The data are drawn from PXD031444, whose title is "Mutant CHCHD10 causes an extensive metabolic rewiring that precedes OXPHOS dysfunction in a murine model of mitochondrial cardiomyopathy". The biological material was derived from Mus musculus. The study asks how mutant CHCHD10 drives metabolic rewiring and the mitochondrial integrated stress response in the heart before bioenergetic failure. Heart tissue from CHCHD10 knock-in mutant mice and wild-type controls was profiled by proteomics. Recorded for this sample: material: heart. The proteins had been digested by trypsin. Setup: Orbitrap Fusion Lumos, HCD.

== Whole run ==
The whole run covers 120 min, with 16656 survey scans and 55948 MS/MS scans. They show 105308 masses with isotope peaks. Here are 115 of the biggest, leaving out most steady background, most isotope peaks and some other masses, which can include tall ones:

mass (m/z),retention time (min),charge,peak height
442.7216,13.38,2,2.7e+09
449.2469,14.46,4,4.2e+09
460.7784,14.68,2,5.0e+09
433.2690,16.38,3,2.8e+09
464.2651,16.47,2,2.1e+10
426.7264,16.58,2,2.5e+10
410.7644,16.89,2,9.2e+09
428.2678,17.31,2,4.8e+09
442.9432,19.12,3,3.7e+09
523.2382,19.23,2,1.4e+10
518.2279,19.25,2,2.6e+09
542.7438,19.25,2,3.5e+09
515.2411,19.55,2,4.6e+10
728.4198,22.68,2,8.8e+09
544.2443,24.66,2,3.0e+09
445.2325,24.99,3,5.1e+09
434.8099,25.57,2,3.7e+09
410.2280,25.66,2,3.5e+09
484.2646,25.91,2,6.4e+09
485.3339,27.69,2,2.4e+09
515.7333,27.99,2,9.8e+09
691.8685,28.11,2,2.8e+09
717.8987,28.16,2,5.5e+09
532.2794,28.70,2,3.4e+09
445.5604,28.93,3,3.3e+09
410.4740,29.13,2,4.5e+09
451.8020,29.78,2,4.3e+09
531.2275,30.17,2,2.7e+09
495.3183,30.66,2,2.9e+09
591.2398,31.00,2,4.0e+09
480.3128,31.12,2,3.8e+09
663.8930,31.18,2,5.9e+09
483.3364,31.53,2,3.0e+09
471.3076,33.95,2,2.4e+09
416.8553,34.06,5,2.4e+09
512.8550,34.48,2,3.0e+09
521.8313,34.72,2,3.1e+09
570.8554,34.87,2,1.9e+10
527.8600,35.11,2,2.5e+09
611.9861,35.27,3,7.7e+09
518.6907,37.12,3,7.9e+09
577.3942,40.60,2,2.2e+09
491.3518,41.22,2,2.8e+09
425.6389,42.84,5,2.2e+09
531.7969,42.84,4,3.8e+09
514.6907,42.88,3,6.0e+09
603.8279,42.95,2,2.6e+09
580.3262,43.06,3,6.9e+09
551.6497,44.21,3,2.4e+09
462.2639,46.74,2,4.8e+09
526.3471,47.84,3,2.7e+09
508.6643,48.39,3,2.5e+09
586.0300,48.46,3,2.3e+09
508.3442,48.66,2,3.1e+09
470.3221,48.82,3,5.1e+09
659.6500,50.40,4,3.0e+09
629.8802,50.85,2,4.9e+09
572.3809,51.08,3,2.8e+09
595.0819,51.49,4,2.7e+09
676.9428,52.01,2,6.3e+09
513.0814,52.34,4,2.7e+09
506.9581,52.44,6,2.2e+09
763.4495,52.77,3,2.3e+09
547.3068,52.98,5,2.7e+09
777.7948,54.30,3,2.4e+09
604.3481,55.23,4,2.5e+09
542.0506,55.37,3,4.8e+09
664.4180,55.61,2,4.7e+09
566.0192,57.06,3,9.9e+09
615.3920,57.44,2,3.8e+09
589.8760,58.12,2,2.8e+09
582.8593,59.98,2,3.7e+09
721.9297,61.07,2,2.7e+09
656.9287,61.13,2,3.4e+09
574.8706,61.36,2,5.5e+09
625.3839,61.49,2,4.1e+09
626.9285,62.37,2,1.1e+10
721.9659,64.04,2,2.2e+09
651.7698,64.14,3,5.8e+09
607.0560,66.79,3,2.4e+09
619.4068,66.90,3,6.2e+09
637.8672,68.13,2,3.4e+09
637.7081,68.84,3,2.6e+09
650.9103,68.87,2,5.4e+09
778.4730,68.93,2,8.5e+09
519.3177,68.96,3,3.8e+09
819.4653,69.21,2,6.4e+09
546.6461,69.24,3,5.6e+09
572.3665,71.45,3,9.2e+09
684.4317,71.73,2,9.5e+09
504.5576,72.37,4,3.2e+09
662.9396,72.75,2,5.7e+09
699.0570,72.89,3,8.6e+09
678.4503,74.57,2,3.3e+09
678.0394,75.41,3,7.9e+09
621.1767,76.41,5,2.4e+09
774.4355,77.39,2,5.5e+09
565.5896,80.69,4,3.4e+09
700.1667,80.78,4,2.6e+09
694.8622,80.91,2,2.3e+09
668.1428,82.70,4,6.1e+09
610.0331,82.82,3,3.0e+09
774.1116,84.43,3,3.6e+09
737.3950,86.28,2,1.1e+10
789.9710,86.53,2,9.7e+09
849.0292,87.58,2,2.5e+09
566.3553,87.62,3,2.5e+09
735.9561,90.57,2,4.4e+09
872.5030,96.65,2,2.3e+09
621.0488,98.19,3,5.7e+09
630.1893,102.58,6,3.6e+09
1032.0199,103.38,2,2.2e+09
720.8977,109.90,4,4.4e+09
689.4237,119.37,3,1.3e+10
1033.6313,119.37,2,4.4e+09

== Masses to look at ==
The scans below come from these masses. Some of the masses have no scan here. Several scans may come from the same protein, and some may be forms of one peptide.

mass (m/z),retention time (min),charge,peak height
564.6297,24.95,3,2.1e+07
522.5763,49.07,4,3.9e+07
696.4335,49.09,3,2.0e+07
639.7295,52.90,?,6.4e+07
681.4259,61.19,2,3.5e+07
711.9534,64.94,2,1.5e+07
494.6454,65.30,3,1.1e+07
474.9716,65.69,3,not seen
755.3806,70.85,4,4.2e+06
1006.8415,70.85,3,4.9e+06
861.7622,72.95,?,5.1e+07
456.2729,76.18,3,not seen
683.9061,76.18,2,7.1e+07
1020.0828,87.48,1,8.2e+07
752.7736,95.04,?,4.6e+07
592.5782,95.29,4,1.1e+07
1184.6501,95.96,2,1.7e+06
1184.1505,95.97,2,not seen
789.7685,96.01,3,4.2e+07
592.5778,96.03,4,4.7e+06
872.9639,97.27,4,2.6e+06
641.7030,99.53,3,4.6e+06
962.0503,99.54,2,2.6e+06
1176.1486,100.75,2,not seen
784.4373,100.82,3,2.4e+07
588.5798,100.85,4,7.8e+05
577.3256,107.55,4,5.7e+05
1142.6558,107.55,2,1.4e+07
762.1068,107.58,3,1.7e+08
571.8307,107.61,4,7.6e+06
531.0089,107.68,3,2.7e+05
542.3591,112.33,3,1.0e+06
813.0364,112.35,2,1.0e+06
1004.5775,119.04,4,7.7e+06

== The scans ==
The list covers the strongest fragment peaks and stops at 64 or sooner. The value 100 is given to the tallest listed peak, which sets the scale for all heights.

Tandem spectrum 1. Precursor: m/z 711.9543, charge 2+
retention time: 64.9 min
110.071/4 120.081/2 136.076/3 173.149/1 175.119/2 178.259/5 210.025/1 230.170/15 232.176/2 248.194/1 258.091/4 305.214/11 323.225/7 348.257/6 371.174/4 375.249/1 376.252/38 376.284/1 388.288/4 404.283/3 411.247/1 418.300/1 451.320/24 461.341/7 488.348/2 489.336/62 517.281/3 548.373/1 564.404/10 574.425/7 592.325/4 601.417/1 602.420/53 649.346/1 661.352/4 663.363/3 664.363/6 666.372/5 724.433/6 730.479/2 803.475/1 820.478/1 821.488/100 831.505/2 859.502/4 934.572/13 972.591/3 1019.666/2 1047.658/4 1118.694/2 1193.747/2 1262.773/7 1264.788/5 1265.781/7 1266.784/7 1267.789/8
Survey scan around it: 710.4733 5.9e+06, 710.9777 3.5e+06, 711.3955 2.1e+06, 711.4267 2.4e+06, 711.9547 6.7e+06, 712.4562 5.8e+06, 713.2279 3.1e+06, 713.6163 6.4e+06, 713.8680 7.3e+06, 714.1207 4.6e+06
Fragment ions: [(258.091, "int(PC(+57.02))"), (305.214, "whole tag"), (348.257, "a1"), (371.174, "int(LPC(+57.02))"), (376.252, "b1"), (411.247, "y4²⁺"), (451.320, "y1"), (461.341, "a2"), (489.336, "b2"), (564.404, "y2"), (574.425, "a3"), (602.420, "b3"), (724.433, "y3"), (803.475, "y4-H2O"), (821.488, "y4"), (831.505, "a5"), (859.502, "b5"), (934.572, "y5"), (972.591, "b6"), (1047.658, "y6")]
Sequences that fit:
#1 (+304.21)-AILPC(+57.02)IK(+304.21) (50%)
#2 (+304.21)-AIIPC(+57.02)IK(+304.21) (50%)

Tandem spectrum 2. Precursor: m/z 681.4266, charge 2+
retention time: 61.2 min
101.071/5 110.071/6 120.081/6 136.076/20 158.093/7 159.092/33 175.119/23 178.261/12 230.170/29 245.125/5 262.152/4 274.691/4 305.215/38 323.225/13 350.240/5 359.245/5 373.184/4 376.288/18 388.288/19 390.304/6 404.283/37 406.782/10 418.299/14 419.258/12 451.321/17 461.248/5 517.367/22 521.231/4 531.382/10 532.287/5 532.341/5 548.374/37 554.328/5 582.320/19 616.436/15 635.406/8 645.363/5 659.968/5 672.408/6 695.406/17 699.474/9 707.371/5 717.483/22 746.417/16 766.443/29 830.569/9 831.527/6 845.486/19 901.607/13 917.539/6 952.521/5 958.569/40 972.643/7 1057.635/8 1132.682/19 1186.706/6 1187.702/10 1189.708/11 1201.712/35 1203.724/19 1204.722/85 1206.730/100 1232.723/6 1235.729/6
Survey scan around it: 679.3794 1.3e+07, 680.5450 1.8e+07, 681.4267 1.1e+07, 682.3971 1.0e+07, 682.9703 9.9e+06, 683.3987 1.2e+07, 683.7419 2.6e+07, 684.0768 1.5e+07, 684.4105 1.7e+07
Fragment ions: [(101.071, "Imm-Q"), (158.093, "y1-NH3"), (175.119, "y1"), (245.125, "y2-NH3"), (262.152, "y2"), (305.215, "whole tag"), (373.184, "y3-NH3"), (376.288, "a1"), (404.283, "b1"), (461.248, "y4"), (517.367, "b2"), (532.287, "y5"), (616.436, "b3"), (645.363, "y6"), (699.474, "b4-H2O"), (717.483, "b4"), (746.417, "y7"), (830.569, "b5"), (845.486, "y8"), (901.607, "b6"), (958.569, "y9"), (972.643, "b7")]
Sequences that fit:
#1 (+304.21)-VLVTLAAQSR (99%)

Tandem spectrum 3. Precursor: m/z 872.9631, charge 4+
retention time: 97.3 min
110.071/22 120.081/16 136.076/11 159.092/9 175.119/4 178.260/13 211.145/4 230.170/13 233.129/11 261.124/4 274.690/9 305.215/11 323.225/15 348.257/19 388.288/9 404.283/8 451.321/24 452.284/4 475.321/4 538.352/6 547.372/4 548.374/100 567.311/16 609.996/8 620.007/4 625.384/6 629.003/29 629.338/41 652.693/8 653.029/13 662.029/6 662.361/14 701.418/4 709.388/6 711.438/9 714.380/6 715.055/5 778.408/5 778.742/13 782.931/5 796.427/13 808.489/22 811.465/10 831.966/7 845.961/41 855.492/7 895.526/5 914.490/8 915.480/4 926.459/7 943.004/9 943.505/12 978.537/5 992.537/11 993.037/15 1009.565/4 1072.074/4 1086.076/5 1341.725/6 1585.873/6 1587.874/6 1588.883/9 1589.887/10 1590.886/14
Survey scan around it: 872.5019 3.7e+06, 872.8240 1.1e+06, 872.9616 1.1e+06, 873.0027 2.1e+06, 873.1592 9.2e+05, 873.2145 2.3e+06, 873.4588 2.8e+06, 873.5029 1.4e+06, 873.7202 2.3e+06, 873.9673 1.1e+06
Fragment ions: [(110.071, "Imm-H"), (120.081, "Imm-F"), (136.076, "Imm-Y"), (159.092, "Imm-W"), (233.129, "int(PY-CO)"), (261.124, "int(PY)"), (274.690, "y2²⁺"), (305.215, "whole tag"), (451.321, "y1"), (452.284, "b1"), (548.374, "y2"), (567.311, "b2"), (609.996, "b13³⁺"), (629.003, "b14³⁺"), (629.338, "b14³⁺+i"), (662.029, "b15³⁺"), (662.361, "b15³⁺+i"), (711.438, "y3"), (714.380, "b3"), (778.408, "b17³⁺"), (796.427, "b11²⁺"), (808.489, "y4"), (845.961, "b12²⁺"), (895.526, "y5"), (914.490, "b13²⁺"), (926.459, "b5"), (943.004, "b14²⁺"), (943.505, "b14²⁺+i"), (992.537, "b15²⁺"), (993.037, "b15²⁺+i"), (1009.565, "y6")]
Sequences that fit:
#1 (+304.21)-FDFPDELRPAVVHGVWYFNSPYPK(+304.21) (99%)

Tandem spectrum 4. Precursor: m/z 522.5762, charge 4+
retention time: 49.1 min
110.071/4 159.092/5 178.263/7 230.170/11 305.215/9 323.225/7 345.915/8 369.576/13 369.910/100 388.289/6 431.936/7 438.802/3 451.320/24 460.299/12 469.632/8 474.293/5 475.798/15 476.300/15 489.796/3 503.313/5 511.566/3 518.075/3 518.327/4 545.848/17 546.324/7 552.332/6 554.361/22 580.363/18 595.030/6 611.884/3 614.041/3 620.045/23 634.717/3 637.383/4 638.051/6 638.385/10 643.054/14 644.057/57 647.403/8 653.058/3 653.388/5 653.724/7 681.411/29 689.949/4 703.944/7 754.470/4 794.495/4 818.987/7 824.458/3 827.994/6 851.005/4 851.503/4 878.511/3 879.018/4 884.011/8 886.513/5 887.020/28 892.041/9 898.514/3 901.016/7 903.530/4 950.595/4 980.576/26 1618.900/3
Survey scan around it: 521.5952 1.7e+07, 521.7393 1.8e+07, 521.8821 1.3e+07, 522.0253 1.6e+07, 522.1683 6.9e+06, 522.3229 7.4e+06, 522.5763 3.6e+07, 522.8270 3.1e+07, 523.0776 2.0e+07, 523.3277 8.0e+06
Fragment ions: [(159.092, "Imm-W"), (305.215, "whole tag"), (369.910, "b4³⁺"), (431.936, "b5³⁺"), (438.802, "b2-NH3²⁺"), (451.320, "y1"), (469.632, "b6³⁺"), (503.313, "b7³⁺"), (518.075, "precursor-H2O⁴⁺"), (518.327, "precursor-H2O⁴⁺+i"), (545.848, "b4-NH3²⁺"), (546.324, "b8³⁺"), (554.361, "b4²⁺"), (580.363, "y2"), (647.403, "b5²⁺"), (681.411, "y3"), (703.944, "b6²⁺"), (754.470, "b7²⁺"), (794.495, "y4"), (818.987, "b8²⁺"), (980.576, "y5")]
Sequences that fit:
#1 (+304.21)-RK(+304.21)VDWLTEK(+304.21) (98%)

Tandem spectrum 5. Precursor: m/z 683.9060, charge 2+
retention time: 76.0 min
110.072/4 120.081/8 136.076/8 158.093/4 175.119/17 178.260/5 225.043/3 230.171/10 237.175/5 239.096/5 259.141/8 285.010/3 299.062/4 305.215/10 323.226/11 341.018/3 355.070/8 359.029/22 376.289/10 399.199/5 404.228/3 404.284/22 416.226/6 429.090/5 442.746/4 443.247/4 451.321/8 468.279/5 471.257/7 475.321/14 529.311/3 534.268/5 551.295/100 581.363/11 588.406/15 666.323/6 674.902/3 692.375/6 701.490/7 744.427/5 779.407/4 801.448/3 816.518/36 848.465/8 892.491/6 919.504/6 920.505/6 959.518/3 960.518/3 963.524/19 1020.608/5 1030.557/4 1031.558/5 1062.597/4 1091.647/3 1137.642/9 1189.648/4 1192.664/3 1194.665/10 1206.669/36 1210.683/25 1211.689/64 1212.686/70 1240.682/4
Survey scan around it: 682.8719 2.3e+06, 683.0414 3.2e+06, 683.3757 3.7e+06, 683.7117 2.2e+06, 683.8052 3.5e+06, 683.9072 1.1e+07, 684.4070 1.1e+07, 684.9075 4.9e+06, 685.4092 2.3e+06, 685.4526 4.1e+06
Fragment ions: [(120.081, "Imm-F"), (158.093, "y1-NH3"), (175.119, "y1"), (259.141, "y2-NH3"), (305.215, "whole tag"), (376.289, "a1"), (404.228, "y4"), (404.284, "b1"), (475.321, "b2"), (534.268, "y5-NH3"), (551.295, "y5"), (588.406, "b3"), (666.323, "y6"), (674.902, "precursor-H2O²⁺"), (701.490, "b4"), (779.407, "y7"), (816.518, "b5"), (892.491, "y8"), (963.524, "y9"), (1020.608, "b7"), (1091.647, "b8")]
Sequences that fit:
#1 (+304.21)-VALLDFGATR (99%)

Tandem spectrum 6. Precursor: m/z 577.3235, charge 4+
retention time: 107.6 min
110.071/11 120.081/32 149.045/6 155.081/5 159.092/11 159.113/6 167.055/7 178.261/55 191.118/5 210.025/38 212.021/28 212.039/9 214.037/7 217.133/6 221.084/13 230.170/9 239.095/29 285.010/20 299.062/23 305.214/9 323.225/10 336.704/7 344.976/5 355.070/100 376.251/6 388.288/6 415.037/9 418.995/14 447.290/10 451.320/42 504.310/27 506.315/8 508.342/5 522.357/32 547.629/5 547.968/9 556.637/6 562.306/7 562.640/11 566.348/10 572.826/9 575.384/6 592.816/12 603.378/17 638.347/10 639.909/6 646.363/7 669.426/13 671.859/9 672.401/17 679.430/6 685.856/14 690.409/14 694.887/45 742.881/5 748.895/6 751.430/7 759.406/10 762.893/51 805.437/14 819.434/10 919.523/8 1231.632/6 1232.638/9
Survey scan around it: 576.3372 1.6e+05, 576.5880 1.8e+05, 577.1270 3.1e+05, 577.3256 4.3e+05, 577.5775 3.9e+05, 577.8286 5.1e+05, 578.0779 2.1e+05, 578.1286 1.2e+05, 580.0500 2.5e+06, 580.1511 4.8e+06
Fragment ions: nothing assigned
Sequences that fit: none found

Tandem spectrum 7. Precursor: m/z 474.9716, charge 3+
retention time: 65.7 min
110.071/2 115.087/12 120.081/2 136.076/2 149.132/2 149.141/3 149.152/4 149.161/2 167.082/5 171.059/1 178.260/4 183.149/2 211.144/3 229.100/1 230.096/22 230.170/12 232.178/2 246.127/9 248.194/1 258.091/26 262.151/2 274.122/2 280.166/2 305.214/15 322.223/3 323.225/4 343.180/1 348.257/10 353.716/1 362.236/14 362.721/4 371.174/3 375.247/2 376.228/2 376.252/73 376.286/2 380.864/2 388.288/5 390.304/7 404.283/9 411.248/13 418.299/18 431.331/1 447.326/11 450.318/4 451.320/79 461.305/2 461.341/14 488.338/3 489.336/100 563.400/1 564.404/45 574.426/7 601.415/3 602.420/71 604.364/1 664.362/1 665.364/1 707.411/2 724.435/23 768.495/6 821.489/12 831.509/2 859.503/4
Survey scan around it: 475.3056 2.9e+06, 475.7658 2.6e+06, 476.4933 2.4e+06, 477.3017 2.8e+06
Fragment ions: [(183.149, "int(LP-CO)"), (211.144, "int(LP)"), (230.096, "int(PC(+57.02)-CO)"), (246.127, "int(C(+57.02)I-CO)"), (258.091, "int(PC(+57.02))"), (274.122, "int(C(+57.02)I)"), (305.214, "whole tag"), (348.257, "a1"), (362.721, "y3²⁺"), (371.174, "int(LPC(+57.02))"), (376.252, "b1"), (411.248, "y4²⁺"), (451.320, "y1"), (461.341, "a2"), (489.336, "b2"), (564.404, "y2"), (574.426, "a3"), (602.420, "b3"), (707.411, "y3-NH3"), (724.435, "y3"), (821.489, "y4"), (831.509, "a5"), (859.503, "b5")]
Sequences that fit:
#1 (+304.21)-AILPC(+57.02)IK(+304.21) (50%)
#2 (+304.21)-AIIPC(+57.02)IK(+304.21) (50%)

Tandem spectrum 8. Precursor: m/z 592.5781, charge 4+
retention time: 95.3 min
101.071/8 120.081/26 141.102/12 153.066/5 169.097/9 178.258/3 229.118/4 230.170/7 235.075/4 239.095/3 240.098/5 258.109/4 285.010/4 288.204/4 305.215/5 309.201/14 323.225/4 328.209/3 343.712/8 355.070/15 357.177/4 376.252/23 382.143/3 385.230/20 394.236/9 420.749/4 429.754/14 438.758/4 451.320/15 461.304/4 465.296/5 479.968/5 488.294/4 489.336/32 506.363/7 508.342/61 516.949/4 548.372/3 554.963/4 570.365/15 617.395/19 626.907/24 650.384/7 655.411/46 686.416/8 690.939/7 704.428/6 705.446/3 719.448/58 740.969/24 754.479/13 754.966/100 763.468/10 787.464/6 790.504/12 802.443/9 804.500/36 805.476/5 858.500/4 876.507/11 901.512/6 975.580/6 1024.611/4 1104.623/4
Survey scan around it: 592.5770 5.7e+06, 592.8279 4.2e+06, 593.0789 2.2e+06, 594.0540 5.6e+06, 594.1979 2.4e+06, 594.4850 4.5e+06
Fragment ions: [(101.071, "Imm-Q"), (120.081, "Imm-F"), (305.215, "whole tag"), (328.209, "y3²⁺"), (357.177, "int(VEQ)"), (376.252, "b1"), (382.143, "int(FSM(+15.99))"), (451.320, "y1"), (489.336, "b2"), (508.342, "y2"), (617.395, "b3"), (655.411, "y3"), (686.416, "b4-H2O"), (704.428, "b4"), (754.479, "y4"), (787.464, "b5-H2O"), (805.476, "b5"), (858.500, "b6-H2O"), (876.507, "b6"), (901.512, "y5"), (975.580, "b7"), (1104.623, "b8")]
Sequences that fit:
#1 (+304.21)-ALQSTAVEQFSM(+15.99)VFGK(+304.21) (99%)

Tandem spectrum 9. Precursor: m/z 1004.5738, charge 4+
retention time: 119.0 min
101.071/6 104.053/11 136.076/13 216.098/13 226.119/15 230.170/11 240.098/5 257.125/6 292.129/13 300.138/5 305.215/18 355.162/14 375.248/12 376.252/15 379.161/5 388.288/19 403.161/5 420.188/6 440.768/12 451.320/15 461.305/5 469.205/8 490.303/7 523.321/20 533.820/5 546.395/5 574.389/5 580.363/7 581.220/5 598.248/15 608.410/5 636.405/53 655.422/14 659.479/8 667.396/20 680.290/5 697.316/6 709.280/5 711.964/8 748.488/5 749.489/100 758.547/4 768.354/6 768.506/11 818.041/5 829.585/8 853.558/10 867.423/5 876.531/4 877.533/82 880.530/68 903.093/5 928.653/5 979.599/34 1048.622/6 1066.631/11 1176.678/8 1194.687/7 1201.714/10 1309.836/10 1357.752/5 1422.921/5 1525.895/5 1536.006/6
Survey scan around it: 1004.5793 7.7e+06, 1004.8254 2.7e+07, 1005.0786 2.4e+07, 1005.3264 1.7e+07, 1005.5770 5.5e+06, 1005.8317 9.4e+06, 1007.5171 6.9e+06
Fragment ions: [(101.071, "Imm-Q"), (104.053, "Imm-M"), (136.076, "Imm-Y"), (216.098, "int(SQ)"), (226.119, "int(QP)"), (257.125, "int(QQ)"), (292.129, "int(QY)"), (305.215, "whole tag"), (355.162, "int(PQE)"), (376.252, "b1"), (379.161, "int(SQY)"), (420.188, "int(QYQ)"), (451.320, "y1"), (469.205, "int(PQEN)"), (523.321, "b2"), (546.395, "int(LK(+304.21))"), (580.363, "y2"), (598.248, "int(PQENE)"), (608.410, "a3"), (636.405, "b3"), (655.422, "y6²⁺"), (659.479, "int(LLK(+304.21))"), (667.396, "y3"), (697.316, "int(PQENEV)"), (711.964, "y7²⁺"), (749.489, "b4"), (758.547, "int(VLLK(+304.21))"), (768.506, "y8²⁺"), (818.041, "y9²⁺"), (853.558, "y10²⁺"), (877.533, "y5"), (880.530, "b5"), (903.093, "y11²⁺"), (979.599, "b6"), (1048.622, "b7-H2O"), (1066.631, "b7"), (1176.678, "b8-H2O"), (1194.687, "b8"), (1201.714, "y16²⁺"), (1309.836, "y6"), (1357.752, "b9"), (1422.921, "y7"), (1536.006, "y8")]
Sequences that fit:
#1 (+304.21)-AFLLMVSQYQQPQENEVAVLLK(+304.21)PISEK(+304.21) (99%)

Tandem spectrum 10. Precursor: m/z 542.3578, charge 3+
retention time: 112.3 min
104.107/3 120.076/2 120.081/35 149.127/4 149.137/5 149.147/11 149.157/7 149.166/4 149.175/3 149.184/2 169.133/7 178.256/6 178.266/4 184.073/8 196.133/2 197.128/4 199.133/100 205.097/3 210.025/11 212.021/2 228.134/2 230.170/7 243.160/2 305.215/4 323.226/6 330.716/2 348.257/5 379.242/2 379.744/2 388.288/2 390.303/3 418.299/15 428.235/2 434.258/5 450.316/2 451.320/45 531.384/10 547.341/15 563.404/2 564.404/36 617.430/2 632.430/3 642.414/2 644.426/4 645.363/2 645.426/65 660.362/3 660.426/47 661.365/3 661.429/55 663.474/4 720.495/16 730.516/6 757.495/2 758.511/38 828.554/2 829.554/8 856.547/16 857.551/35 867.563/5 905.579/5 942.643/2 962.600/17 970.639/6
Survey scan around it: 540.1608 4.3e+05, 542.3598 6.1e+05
Fragment ions: [(120.081, "Imm-F"), (305.215, "whole tag"), (390.303, "a1"), (418.299, "b1"), (451.320, "y1"), (531.384, "b2"), (564.404, "y2"), (617.430, "a3"), (645.426, "b3"), (663.474, "y3"), (720.495, "y4"), (730.516, "a4"), (758.511, "b4"), (867.563, "y5"), (905.579, "b5"), (962.600, "b6")]
Sequences that fit:
#1 (+304.21)-ILNIFGVIK(+304.21) (90%)

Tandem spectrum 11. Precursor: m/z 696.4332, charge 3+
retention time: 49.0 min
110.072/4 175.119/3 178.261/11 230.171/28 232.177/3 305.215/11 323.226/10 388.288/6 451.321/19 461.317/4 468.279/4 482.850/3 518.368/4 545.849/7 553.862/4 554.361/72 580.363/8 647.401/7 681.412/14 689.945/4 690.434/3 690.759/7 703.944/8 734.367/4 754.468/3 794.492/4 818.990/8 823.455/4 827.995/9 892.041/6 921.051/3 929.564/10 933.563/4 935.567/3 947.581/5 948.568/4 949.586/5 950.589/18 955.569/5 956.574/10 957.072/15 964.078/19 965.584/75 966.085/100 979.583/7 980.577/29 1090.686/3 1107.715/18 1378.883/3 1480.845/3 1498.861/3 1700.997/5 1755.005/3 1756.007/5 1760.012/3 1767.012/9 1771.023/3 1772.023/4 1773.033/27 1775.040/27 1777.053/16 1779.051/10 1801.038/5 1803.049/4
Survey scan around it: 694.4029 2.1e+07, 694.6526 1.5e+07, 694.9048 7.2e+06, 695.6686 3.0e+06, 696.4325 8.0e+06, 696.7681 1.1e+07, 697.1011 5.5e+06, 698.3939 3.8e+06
The same neutral mass as scan 4, in a different charge state and at about the same time. The peaks in common include that scan's b6²⁺, b7²⁺, b8²⁺, y1, y2, y3, y4 and y5.
Fragment ions: [(305.215, "whole tag"), (451.321, "y1"), (461.317, "b1"), (545.849, "b4-NH3²⁺"), (554.361, "b4²⁺"), (580.363, "y2"), (647.401, "b5²⁺"), (681.412, "y3"), (690.434, "precursor-H2O³⁺"), (690.759, "precursor-NH3³⁺"), (703.944, "b6²⁺"), (754.468, "b7²⁺"), (794.492, "y4"), (818.990, "b8²⁺"), (980.577, "y5"), (1090.686, "b4-NH3"), (1107.715, "b4")]
Sequences that fit:
#1 (+304.21)-RK(+304.21)VDWLTEK(+304.21) (99%)

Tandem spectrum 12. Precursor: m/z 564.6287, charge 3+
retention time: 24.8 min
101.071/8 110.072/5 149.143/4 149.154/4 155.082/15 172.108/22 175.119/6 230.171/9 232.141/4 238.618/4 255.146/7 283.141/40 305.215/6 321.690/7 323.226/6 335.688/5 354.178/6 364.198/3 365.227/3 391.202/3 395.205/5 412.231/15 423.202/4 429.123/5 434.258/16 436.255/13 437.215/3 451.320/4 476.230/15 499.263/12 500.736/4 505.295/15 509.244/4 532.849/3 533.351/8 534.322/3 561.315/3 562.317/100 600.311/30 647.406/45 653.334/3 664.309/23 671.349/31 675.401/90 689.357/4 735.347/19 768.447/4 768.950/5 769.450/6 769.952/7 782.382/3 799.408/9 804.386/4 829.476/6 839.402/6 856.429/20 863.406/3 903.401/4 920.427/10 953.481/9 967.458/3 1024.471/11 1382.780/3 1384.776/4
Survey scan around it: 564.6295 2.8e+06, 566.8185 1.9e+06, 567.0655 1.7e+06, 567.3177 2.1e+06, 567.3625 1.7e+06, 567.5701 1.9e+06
Fragment ions: [(101.071, "Imm-Q"), (155.082, "int(PG)"), (175.119, "y1"), (232.141, "y2"), (238.618, "y4²⁺"), (283.141, "int(PGQ)"), (305.215, "whole tag"), (354.178, "int(PGQA)"), (412.231, "y4-CH4SO"), (423.202, "y8-H2O²⁺"), (434.258, "b1"), (476.230, "y4"), (499.263, "y5-CH4SO"), (505.295, "b2"), (509.244, "y10²⁺"), (534.322, "a3"), (562.317, "b3"), (600.311, "y6-CH4SO"), (647.406, "a4"), (664.309, "y6"), (671.349, "y7-CH4SO"), (675.401, "b4"), (735.347, "y7"), (799.408, "y8-CH4SO"), (829.476, "b6"), (856.429, "y9-CH4SO"), (863.406, "y8"), (903.401, "y9-NH3"), (920.427, "y9"), (953.481, "y10-CH4SO")]
Sequences that fit:
#1 (+304.21)-EAGLPGQATSPM(+15.99)GR (99%)

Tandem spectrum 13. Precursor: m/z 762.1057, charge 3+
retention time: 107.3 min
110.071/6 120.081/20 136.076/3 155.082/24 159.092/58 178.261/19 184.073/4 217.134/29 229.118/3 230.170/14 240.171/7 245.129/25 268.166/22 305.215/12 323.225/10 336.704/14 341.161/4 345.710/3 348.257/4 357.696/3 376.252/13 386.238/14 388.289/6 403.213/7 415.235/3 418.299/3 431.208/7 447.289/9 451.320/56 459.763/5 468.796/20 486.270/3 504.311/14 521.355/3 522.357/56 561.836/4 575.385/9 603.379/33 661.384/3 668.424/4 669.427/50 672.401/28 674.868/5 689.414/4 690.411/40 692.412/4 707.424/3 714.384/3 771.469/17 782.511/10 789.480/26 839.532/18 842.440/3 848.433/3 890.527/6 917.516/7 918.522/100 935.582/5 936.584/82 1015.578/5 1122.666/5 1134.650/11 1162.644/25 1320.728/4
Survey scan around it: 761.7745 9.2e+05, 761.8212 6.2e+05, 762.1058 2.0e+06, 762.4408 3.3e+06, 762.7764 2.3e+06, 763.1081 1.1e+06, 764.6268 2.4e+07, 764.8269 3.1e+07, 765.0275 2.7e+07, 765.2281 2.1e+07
Fragment ions: [(120.081, "Imm-F"), (155.082, "int(PG)"), (159.092, "Imm-W"), (217.134, "int(PF-CO)"), (229.118, "int(VE)"), (245.129, "int(PF)"), (268.166, "int(PGL)"), (305.215, "whole tag"), (341.161, "int(WPG)"), (348.257, "a1"), (376.252, "b1"), (415.235, "int(PGLF)"), (431.208, "int(PFW)"), (447.289, "b2"), (451.320, "y1"), (468.796, "y6²⁺"), (486.270, "int(PGLFA)"), (504.311, "b3"), (522.357, "y2"), (561.836, "y7²⁺"), (575.385, "a4"), (603.379, "b4"), (669.427, "y3"), (672.401, "b5-H2O"), (690.411, "b5"), (771.469, "b6-H2O"), (782.511, "y4"), (789.480, "b6"), (839.532, "y5"), (890.527, "a7"), (918.522, "b7"), (936.584, "y6"), (1015.578, "b8"), (1122.666, "y7"), (1134.650, "a9"), (1162.644, "b9")]
Sequences that fit:
#1 (+304.21)-AAGVSVEPFWPGLFAK(+304.21) (99%)

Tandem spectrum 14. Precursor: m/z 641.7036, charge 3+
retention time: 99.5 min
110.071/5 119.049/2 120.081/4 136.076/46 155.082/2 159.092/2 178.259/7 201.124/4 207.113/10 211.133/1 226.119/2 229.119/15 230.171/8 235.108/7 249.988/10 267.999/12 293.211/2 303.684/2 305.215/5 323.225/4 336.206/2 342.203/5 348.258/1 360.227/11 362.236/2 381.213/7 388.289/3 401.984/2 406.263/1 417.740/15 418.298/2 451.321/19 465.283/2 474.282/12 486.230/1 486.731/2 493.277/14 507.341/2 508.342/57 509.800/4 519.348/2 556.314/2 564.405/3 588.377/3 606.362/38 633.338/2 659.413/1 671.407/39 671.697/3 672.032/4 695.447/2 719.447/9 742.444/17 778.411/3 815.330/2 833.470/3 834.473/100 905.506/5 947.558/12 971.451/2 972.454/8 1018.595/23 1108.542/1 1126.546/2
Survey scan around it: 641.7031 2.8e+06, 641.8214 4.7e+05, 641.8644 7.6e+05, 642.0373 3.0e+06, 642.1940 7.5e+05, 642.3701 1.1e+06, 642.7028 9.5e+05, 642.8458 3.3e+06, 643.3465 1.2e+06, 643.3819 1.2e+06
Fragment ions: [(136.076, "Imm-Y"), (201.124, "int(LD-CO)"), (207.113, "int(AY-CO)"), (229.119, "int(LD)"), (235.108, "int(AY)"), (305.215, "whole tag"), (336.206, "y3²⁺"), (342.203, "int(LLD)"), (362.236, "b1"), (451.321, "y1"), (465.283, "a2"), (493.277, "b2"), (508.342, "y2"), (606.362, "b3"), (671.407, "y3"), (719.447, "b4"), (742.444, "y4"), (834.473, "b5"), (905.506, "y5"), (947.558, "b6"), (1018.595, "b7")]
Sequences that fit:
#1 (+304.21)-GMLLDLAYAYGK(+304.21) (99%)

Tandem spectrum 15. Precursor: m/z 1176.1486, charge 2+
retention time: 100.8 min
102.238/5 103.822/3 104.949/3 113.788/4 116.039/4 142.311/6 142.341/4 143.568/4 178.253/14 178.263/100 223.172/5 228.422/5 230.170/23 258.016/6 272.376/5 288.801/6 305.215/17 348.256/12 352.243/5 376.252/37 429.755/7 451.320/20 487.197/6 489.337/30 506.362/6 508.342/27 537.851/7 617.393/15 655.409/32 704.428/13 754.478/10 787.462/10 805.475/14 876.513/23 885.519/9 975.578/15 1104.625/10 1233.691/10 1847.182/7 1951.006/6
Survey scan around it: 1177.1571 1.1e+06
Relative to scan 8, this peptide measures about 16.00 Da lighter. Shared peaks include scan 8's b5, b6, b7, b8, y1, y2, y3 and y4. Shifted by that mass: scan 8's y5 to 885.519.
Fragment ions: [(305.215, "whole tag"), (348.256, "a1"), (376.252, "b1"), (451.320, "y1"), (489.337, "b2"), (508.342, "y2"), (617.393, "b3"), (655.409, "y3"), (704.428, "b4"), (754.478, "y4"), (787.462, "b5-H2O"), (805.475, "b5"), (876.513, "b6"), (885.519, "y5"), (975.578, "b7"), (1104.625, "b8")]
Sequences that fit:
#1 (+304.21)-ALQSTAVEQFSMVFGK(+304.21) (99%)

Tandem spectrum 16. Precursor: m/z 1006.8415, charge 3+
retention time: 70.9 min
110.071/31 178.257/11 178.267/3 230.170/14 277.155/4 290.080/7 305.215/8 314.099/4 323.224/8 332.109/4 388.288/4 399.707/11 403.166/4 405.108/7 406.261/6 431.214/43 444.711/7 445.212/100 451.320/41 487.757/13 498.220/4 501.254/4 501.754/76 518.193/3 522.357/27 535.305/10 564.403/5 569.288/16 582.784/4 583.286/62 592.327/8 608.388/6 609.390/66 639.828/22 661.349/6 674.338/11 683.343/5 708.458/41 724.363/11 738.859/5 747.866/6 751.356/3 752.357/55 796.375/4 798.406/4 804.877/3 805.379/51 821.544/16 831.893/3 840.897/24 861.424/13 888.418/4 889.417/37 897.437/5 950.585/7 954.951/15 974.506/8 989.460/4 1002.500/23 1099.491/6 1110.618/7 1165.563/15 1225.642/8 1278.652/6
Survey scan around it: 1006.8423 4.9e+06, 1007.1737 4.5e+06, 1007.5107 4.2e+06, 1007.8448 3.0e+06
Fragment ions: [(110.071, "Imm-H"), (277.155, "int(LY)"), (290.080, "int(C(+57.02)E)"), (305.215, "whole tag"), (314.099, "int(SED-H2O)"), (332.109, "int(SED)"), (403.166, "int(C(+57.02)EI)"), (405.108, "int(DC(+57.02)E)"), (406.261, "b1"), (445.212, "b5²⁺"), (451.320, "y1"), (501.754, "b6²⁺"), (518.193, "int(LDC(+57.02)E)"), (522.357, "y2"), (535.305, "b2"), (583.286, "b7²⁺"), (592.327, "b3"), (609.390, "y3"), (639.828, "b8²⁺"), (661.349, "y9-NH3²⁺"), (674.338, "b9-H2O²⁺"), (683.343, "b9²⁺"), (708.458, "y4"), (724.363, "a4"), (738.859, "b10-H2O²⁺"), (747.866, "b10²⁺"), (752.357, "b4"), (796.375, "b11-H2O²⁺"), (805.379, "b11²⁺"), (821.544, "y5"), (831.893, "b12-H2O²⁺"), (840.897, "b12²⁺"), (861.424, "a5"), (889.417, "b5"), (897.437, "b13²⁺"), (950.585, "y6"), (954.951, "b14²⁺"), (974.506, "a6"), (1002.500, "b6"), (1099.491, "b16²⁺"), (1110.618, "y7"), (1165.563, "b7"), (1225.642, "y8"), (1278.652, "b8")]
Sequences that fit:
#1 (+304.21)-TEGC(+57.02)HLYLSEDALDC(+57.02)EIVSAK(+304.21) (99%)

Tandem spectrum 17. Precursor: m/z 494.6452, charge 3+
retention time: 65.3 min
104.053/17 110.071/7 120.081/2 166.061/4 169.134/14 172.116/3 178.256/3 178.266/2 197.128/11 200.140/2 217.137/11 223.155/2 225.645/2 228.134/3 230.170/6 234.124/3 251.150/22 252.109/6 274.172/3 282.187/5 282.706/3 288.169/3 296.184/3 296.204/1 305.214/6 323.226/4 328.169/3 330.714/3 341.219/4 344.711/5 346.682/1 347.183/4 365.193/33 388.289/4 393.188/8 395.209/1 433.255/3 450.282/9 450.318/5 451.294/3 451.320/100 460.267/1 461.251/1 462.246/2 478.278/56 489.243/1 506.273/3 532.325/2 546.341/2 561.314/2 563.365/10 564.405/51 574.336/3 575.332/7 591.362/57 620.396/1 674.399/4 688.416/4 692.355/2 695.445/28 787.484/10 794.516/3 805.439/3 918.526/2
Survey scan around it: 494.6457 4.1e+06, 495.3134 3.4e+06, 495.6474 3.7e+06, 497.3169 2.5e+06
Fragment ions: [(104.053, "Imm-M"), (110.071, "Imm-H"), (169.134, "int(PV-CO)"), (197.128, "int(PV)"), (200.140, "int(NL-CO)"), (223.155, "a2"), (228.134, "int(NL)"), (251.150, "b2"), (252.109, "int(HN)"), (282.706, "y2²⁺"), (296.184, "b5²⁺"), (305.214, "whole tag"), (328.169, "int(PVM)"), (341.219, "int(NLI)"), (344.711, "b6²⁺"), (347.183, "b3-H2O"), (365.193, "b3"), (450.282, "a4"), (451.320, "y1"), (460.267, "b4-H2O"), (461.251, "b4-NH3"), (478.278, "b4"), (563.365, "a5"), (564.405, "y2"), (574.336, "b5-NH3"), (591.362, "b5"), (688.416, "b6"), (695.445, "y3"), (787.484, "b7"), (794.516, "y4"), (918.526, "b8")]
Sequences that fit:
#1 IHNLIPVMLK(+304.21) (99%)

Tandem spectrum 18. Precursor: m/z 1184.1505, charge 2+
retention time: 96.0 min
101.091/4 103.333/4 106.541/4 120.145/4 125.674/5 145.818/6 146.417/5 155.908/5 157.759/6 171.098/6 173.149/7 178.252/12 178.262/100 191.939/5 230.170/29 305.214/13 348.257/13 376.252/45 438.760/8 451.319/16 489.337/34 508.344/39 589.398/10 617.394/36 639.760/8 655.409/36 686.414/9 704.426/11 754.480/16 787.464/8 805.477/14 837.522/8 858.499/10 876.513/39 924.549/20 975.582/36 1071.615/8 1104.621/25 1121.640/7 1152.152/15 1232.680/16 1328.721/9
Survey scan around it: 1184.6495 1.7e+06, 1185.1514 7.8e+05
The same neutral mass as scan 8, at another charge. The peaks in common include scan 8's b5, b6, b7, b8, y1, y2, y3 and y4.
Fragment ions: [(305.214, "whole tag"), (348.257, "a1"), (376.252, "b1"), (451.319, "y1"), (489.337, "b2"), (508.344, "y2"), (589.398, "a3"), (617.394, "b3"), (655.409, "y3"), (686.414, "b4-H2O"), (704.426, "b4"), (754.480, "y4"), (787.464, "b5-H2O"), (805.477, "b5"), (837.522, "y5-CH4SO"), (858.499, "b6-H2O"), (876.513, "b6"), (924.549, "y6-CH4SO"), (975.582, "b7"), (1071.615, "y7-CH4SO"), (1104.621, "b8"), (1152.152, "precursor-CH4SO²⁺"), (1232.680, "b9"), (1328.721, "y9-CH4SO")]
Sequences that fit:
#1 (+304.21)-ALQSTAVEQFSM(+15.99)VFGK(+304.21) (99%)

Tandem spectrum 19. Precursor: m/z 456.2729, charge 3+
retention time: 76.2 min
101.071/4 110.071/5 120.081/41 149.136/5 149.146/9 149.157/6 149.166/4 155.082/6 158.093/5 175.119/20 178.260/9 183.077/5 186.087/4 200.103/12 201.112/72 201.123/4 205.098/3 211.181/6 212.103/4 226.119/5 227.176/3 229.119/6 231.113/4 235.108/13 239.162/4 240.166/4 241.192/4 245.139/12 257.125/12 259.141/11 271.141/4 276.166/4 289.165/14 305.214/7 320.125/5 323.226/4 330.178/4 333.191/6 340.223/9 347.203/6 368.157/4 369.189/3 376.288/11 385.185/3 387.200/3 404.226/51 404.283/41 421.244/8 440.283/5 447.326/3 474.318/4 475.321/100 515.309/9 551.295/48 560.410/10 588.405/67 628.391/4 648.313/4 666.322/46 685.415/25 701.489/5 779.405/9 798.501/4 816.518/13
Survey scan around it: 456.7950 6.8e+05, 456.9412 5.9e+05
Same neutral mass as scan 5, at another charge and at about the same time. Recurring here: scan 5's b3, b4, b5, y1, y4, y5, y6 and y7.
Fragment ions: [(120.081, "Imm-F"), (158.093, "y1-NH3"), (175.119, "y1"), (201.123, "int(LD-CO)"), (205.098, "int(FG)"), (227.176, "int(LL)"), (229.119, "int(LD)"), (259.141, "y2-NH3"), (276.166, "y2"), (305.214, "whole tag"), (320.125, "int(DFG)"), (330.178, "y3-NH3"), (347.203, "y3"), (376.288, "a1"), (387.200, "y4-NH3"), (404.226, "y4"), (404.283, "b1"), (447.326, "a2"), (475.321, "b2"), (551.295, "y5"), (560.410, "a3"), (588.405, "b3"), (648.313, "y6-H2O"), (666.322, "y6"), (701.489, "b4"), (779.405, "y7"), (798.501, "b5-H2O"), (816.518, "b5")]
Sequences that fit:
#1 (+304.21)-VALLDFGATR (99%)

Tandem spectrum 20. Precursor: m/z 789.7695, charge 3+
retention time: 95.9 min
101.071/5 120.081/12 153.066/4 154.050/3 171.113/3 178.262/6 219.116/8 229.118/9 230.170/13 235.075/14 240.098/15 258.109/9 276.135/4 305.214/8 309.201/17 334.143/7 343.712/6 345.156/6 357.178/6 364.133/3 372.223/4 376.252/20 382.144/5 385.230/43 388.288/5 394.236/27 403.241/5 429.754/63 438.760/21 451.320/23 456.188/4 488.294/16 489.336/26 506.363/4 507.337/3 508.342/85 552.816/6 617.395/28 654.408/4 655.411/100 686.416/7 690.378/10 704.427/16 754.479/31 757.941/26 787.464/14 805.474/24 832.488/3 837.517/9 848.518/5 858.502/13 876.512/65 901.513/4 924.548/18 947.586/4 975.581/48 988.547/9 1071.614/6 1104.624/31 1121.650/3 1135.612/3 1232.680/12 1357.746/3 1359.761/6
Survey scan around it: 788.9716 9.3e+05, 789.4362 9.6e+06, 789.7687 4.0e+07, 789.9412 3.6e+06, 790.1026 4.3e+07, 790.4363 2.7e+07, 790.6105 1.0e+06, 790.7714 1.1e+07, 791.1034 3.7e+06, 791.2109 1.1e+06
The same neutral mass as scan 18, in a different charge state and at about the same time. Recurring here: scan 18's b6, b7, b8, b9, y1, y2, y3 and y4.
Fragment ions: [(101.071, "Imm-Q"), (120.081, "Imm-F"), (171.113, "int(AV)"), (229.118, "int(VE)"), (235.075, "int(SM(+15.99))"), (240.098, "int(EQ-H2O)"), (258.109, "int(EQ)"), (276.135, "int(QF)"), (305.214, "whole tag"), (334.143, "int(SM(+15.99)V)"), (357.178, "int(VEQ)"), (364.133, "int(FSM(+15.99)-H2O)"), (376.252, "b1"), (382.144, "int(FSM(+15.99))"), (451.320, "y1"), (489.336, "b2"), (508.342, "y2"), (617.395, "b3"), (655.411, "y3"), (686.416, "b4-H2O"), (704.427, "b4"), (754.479, "y4"), (787.464, "b5-H2O"), (805.474, "b5"), (837.517, "y5-CH4SO"), (848.518, "a6"), (858.502, "b6-H2O"), (876.512, "b6"), (901.513, "y5"), (924.548, "y6-CH4SO"), (947.586, "a7"), (975.581, "b7"), (988.547, "y6"), (1071.614, "y7-CH4SO"), (1104.624, "b8"), (1135.612, "y7"), (1232.680, "b9")]
Sequences that fit:
#1 (+304.21)-ALQSTAVEQFSM(+15.99)VFGK(+304.21) (99%)

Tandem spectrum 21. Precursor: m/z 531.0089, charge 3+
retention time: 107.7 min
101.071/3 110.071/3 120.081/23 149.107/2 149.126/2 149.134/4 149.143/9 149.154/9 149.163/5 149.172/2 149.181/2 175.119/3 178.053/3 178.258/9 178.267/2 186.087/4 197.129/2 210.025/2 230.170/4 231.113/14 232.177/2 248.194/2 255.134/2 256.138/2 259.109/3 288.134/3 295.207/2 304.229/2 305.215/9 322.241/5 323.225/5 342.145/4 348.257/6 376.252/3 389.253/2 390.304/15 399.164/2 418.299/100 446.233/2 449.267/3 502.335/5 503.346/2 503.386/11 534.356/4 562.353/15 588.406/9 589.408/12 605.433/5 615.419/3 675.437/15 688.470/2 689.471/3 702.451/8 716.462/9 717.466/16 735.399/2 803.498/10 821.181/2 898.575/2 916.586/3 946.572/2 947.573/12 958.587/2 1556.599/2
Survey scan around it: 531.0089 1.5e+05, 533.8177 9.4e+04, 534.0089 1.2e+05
Fragment ions: [(175.119, "y1"), (305.215, "whole tag"), (389.253, "y3"), (449.267, "b2"), (502.335, "y4"), (534.356, "a3"), (562.353, "b3"), (615.419, "y5"), (675.437, "b4"), (702.451, "y6"), (803.498, "y7"), (898.575, "y8-H2O"), (916.586, "y8"), (958.587, "b7-H2O")]
Sequences that fit:
#1 (+304.21)-SGLLLTSILTIR (99%)

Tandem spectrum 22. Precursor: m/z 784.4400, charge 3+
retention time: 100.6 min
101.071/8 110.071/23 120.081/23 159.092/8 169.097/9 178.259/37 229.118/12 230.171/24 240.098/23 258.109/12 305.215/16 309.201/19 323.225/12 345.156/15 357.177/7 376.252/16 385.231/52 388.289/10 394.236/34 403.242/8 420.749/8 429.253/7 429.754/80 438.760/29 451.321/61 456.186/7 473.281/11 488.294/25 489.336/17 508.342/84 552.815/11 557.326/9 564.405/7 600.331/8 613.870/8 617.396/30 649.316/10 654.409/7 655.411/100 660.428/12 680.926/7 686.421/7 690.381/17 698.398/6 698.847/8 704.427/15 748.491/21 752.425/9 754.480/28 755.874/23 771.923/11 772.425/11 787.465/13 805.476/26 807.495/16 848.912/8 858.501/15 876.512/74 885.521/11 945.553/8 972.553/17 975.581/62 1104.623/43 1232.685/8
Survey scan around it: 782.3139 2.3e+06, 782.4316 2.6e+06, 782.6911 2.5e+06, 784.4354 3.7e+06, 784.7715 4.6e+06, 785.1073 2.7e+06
Same neutral mass as scan 15, at another charge and at about the same time. Shared peaks include that scan's b6, b7, b8, y1, y2, y3, y4 and y5.
Fragment ions: [(101.071, "Imm-Q"), (120.081, "Imm-F"), (229.118, "int(VE)"), (240.098, "int(EQ-H2O)"), (258.109, "int(EQ)"), (305.215, "whole tag"), (357.177, "int(VEQ)"), (376.252, "b1"), (451.321, "y1"), (489.336, "b2"), (508.342, "y2"), (617.396, "b3"), (655.411, "y3"), (686.421, "b4-H2O"), (704.427, "b4"), (754.480, "y4"), (787.465, "b5-H2O"), (805.476, "b5"), (858.501, "b6-H2O"), (876.512, "b6"), (885.521, "y5"), (972.553, "y6"), (975.581, "b7"), (1104.623, "b8"), (1232.685, "b9")]
Sequences that fit:
#1 (+304.21)-ALQSTAVEQFSMVFGK(+304.21) (99%)

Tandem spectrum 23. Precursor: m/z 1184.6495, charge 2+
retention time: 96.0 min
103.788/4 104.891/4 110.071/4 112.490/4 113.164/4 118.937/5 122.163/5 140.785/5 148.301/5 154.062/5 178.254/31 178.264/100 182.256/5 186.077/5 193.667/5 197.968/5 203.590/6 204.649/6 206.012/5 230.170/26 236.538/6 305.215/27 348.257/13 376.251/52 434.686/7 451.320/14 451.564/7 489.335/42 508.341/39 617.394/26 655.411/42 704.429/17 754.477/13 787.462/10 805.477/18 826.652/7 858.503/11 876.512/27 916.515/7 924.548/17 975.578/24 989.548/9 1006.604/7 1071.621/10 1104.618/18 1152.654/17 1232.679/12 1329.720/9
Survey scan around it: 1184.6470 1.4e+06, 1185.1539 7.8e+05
Fragment ions: [(305.215, "whole tag"), (348.257, "a1"), (376.251, "b1"), (451.320, "y1"), (489.335, "b2"), (508.341, "y2"), (617.394, "b3"), (655.411, "y3"), (704.429, "b4"), (754.477, "y4"), (787.462, "b5-H2O"), (805.477, "b5"), (858.503, "b6-H2O"), (876.512, "b6"), (924.548, "y6-CH4SO"), (975.578, "b7"), (1071.621, "y7-CH4SO"), (1104.618, "b8"), (1232.679, "b9")]
Sequences that fit:
#1 (+304.21)-ALQSTAVEQFSM(+15.99)VFGK(+304.21) selected as M+1 (99%)

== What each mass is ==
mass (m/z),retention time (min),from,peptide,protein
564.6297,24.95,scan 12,(+304.21)-EAGLPGQATSPM(+15.99)GR,Coq8a
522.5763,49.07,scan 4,(+304.21)-RK(+304.21)VDWLTEK(+304.21),Eif4a1 (or a close relative)
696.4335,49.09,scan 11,(+304.21)-RK(+304.21)VDWLTEK(+304.21),Eif4a1 (or a close relative)
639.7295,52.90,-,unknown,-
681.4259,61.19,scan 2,(+304.21)-VLVTLAAQSR,Tbrg4
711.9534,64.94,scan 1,(+304.21)-AILPC(+57.02)IK(+304.21) (I or L uncertain),Eif4a1 (or a close relative)
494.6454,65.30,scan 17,IHNLIPVMLK(+304.21),Coq8a
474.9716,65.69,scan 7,(+304.21)-AILPC(+57.02)IK(+304.21) (I or L uncertain),Eif4a1 (or a close relative)
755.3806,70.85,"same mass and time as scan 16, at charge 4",(+304.21)-TEGC(+57.02)HLYLSEDALDC(+57.02)EIVSAK(+304.21),Cap2
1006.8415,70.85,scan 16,(+304.21)-TEGC(+57.02)HLYLSEDALDC(+57.02)EIVSAK(+304.21),Cap2
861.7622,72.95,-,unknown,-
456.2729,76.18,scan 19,(+304.21)-VALLDFGATR,Coq8a
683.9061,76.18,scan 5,(+304.21)-VALLDFGATR,Coq8a
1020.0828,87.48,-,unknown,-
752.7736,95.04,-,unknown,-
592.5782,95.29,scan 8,(+304.21)-ALQSTAVEQFSM(+15.99)VFGK(+304.21),Coq8a
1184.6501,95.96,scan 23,(+304.21)-ALQSTAVEQFSM(+15.99)VFGK(+304.21) selected as M+1,Coq8a
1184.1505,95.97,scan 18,(+304.21)-ALQSTAVEQFSM(+15.99)VFGK(+304.21),Coq8a
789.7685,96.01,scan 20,(+304.21)-ALQSTAVEQFSM(+15.99)VFGK(+304.21),Coq8a
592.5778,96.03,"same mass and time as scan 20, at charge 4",(+304.21)-ALQSTAVEQFSM(+15.99)VFGK(+304.21),Coq8a
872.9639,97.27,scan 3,(+304.21)-FDFPDELRPAVVHGVWYFNSPYPK(+304.21),Mag
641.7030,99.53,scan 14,(+304.21)-GMLLDLAYAYGK(+304.21),Tbrg4
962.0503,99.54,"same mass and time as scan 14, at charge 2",(+304.21)-GMLLDLAYAYGK(+304.21),Tbrg4
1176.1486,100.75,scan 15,(+304.21)-ALQSTAVEQFSMVFGK(+304.21),Coq8a
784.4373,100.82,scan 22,(+304.21)-ALQSTAVEQFSMVFGK(+304.21),Coq8a
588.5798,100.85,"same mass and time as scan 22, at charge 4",(+304.21)-ALQSTAVEQFSMVFGK(+304.21),Coq8a
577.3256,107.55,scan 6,unknown,-
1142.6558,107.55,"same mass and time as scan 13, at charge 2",(+304.21)-AAGVSVEPFWPGLFAK(+304.21),Rplp1
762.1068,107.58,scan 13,(+304.21)-AAGVSVEPFWPGLFAK(+304.21),Rplp1
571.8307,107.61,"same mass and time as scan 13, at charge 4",(+304.21)-AAGVSVEPFWPGLFAK(+304.21),Rplp1
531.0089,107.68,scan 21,(+304.21)-SGLLLTSILTIR,Mag
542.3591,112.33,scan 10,(+304.21)-ILNIFGVIK(+304.21),Tfrc
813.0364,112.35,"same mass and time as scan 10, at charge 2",(+304.21)-ILNIFGVIK(+304.21),Tfrc
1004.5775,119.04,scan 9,(+304.21)-AFLLMVSQYQQPQENEVAVLLK(+304.21)PISEK(+304.21),Cap2

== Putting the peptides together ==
- Scans 1, 4, 7 and 11: 2 peptides of Eukaryotic initiation factor 4A-I (Eif4a1, P60843). These scans cover residues 62-68 and 283-291 of its 406 residues. Each could also come from a close relative.
- Scans 2 and 14: 2 peptides of FAST kinase domain-containing protein 4 (Tbrg4, Q91YM4). These scans cover residues 259-268 and 291-302 of its 630 residues.
- Scans 3 and 21: 2 peptides of Myelin-associated glycoprotein (Mag, P20917). These scans cover residues 44-67 and 466-477 of its 627 residues.
- Scans 5, 8, 12, 15, 17, 18, 19, 20, 22 and 23: 4 peptides of Atypical kinase COQ8A, mitochondrial (Coq8a, Q60936). These scans cover residues 42-57, 124-137, 500-509 and 584-593 of its 645 residues.
- Scans 9 and 16: 2 peptides of Adenylyl cyclase-associated protein 2 (Cap2, Q9CYT6). These scans cover residues 87-113 and 415-435 of its 476 residues.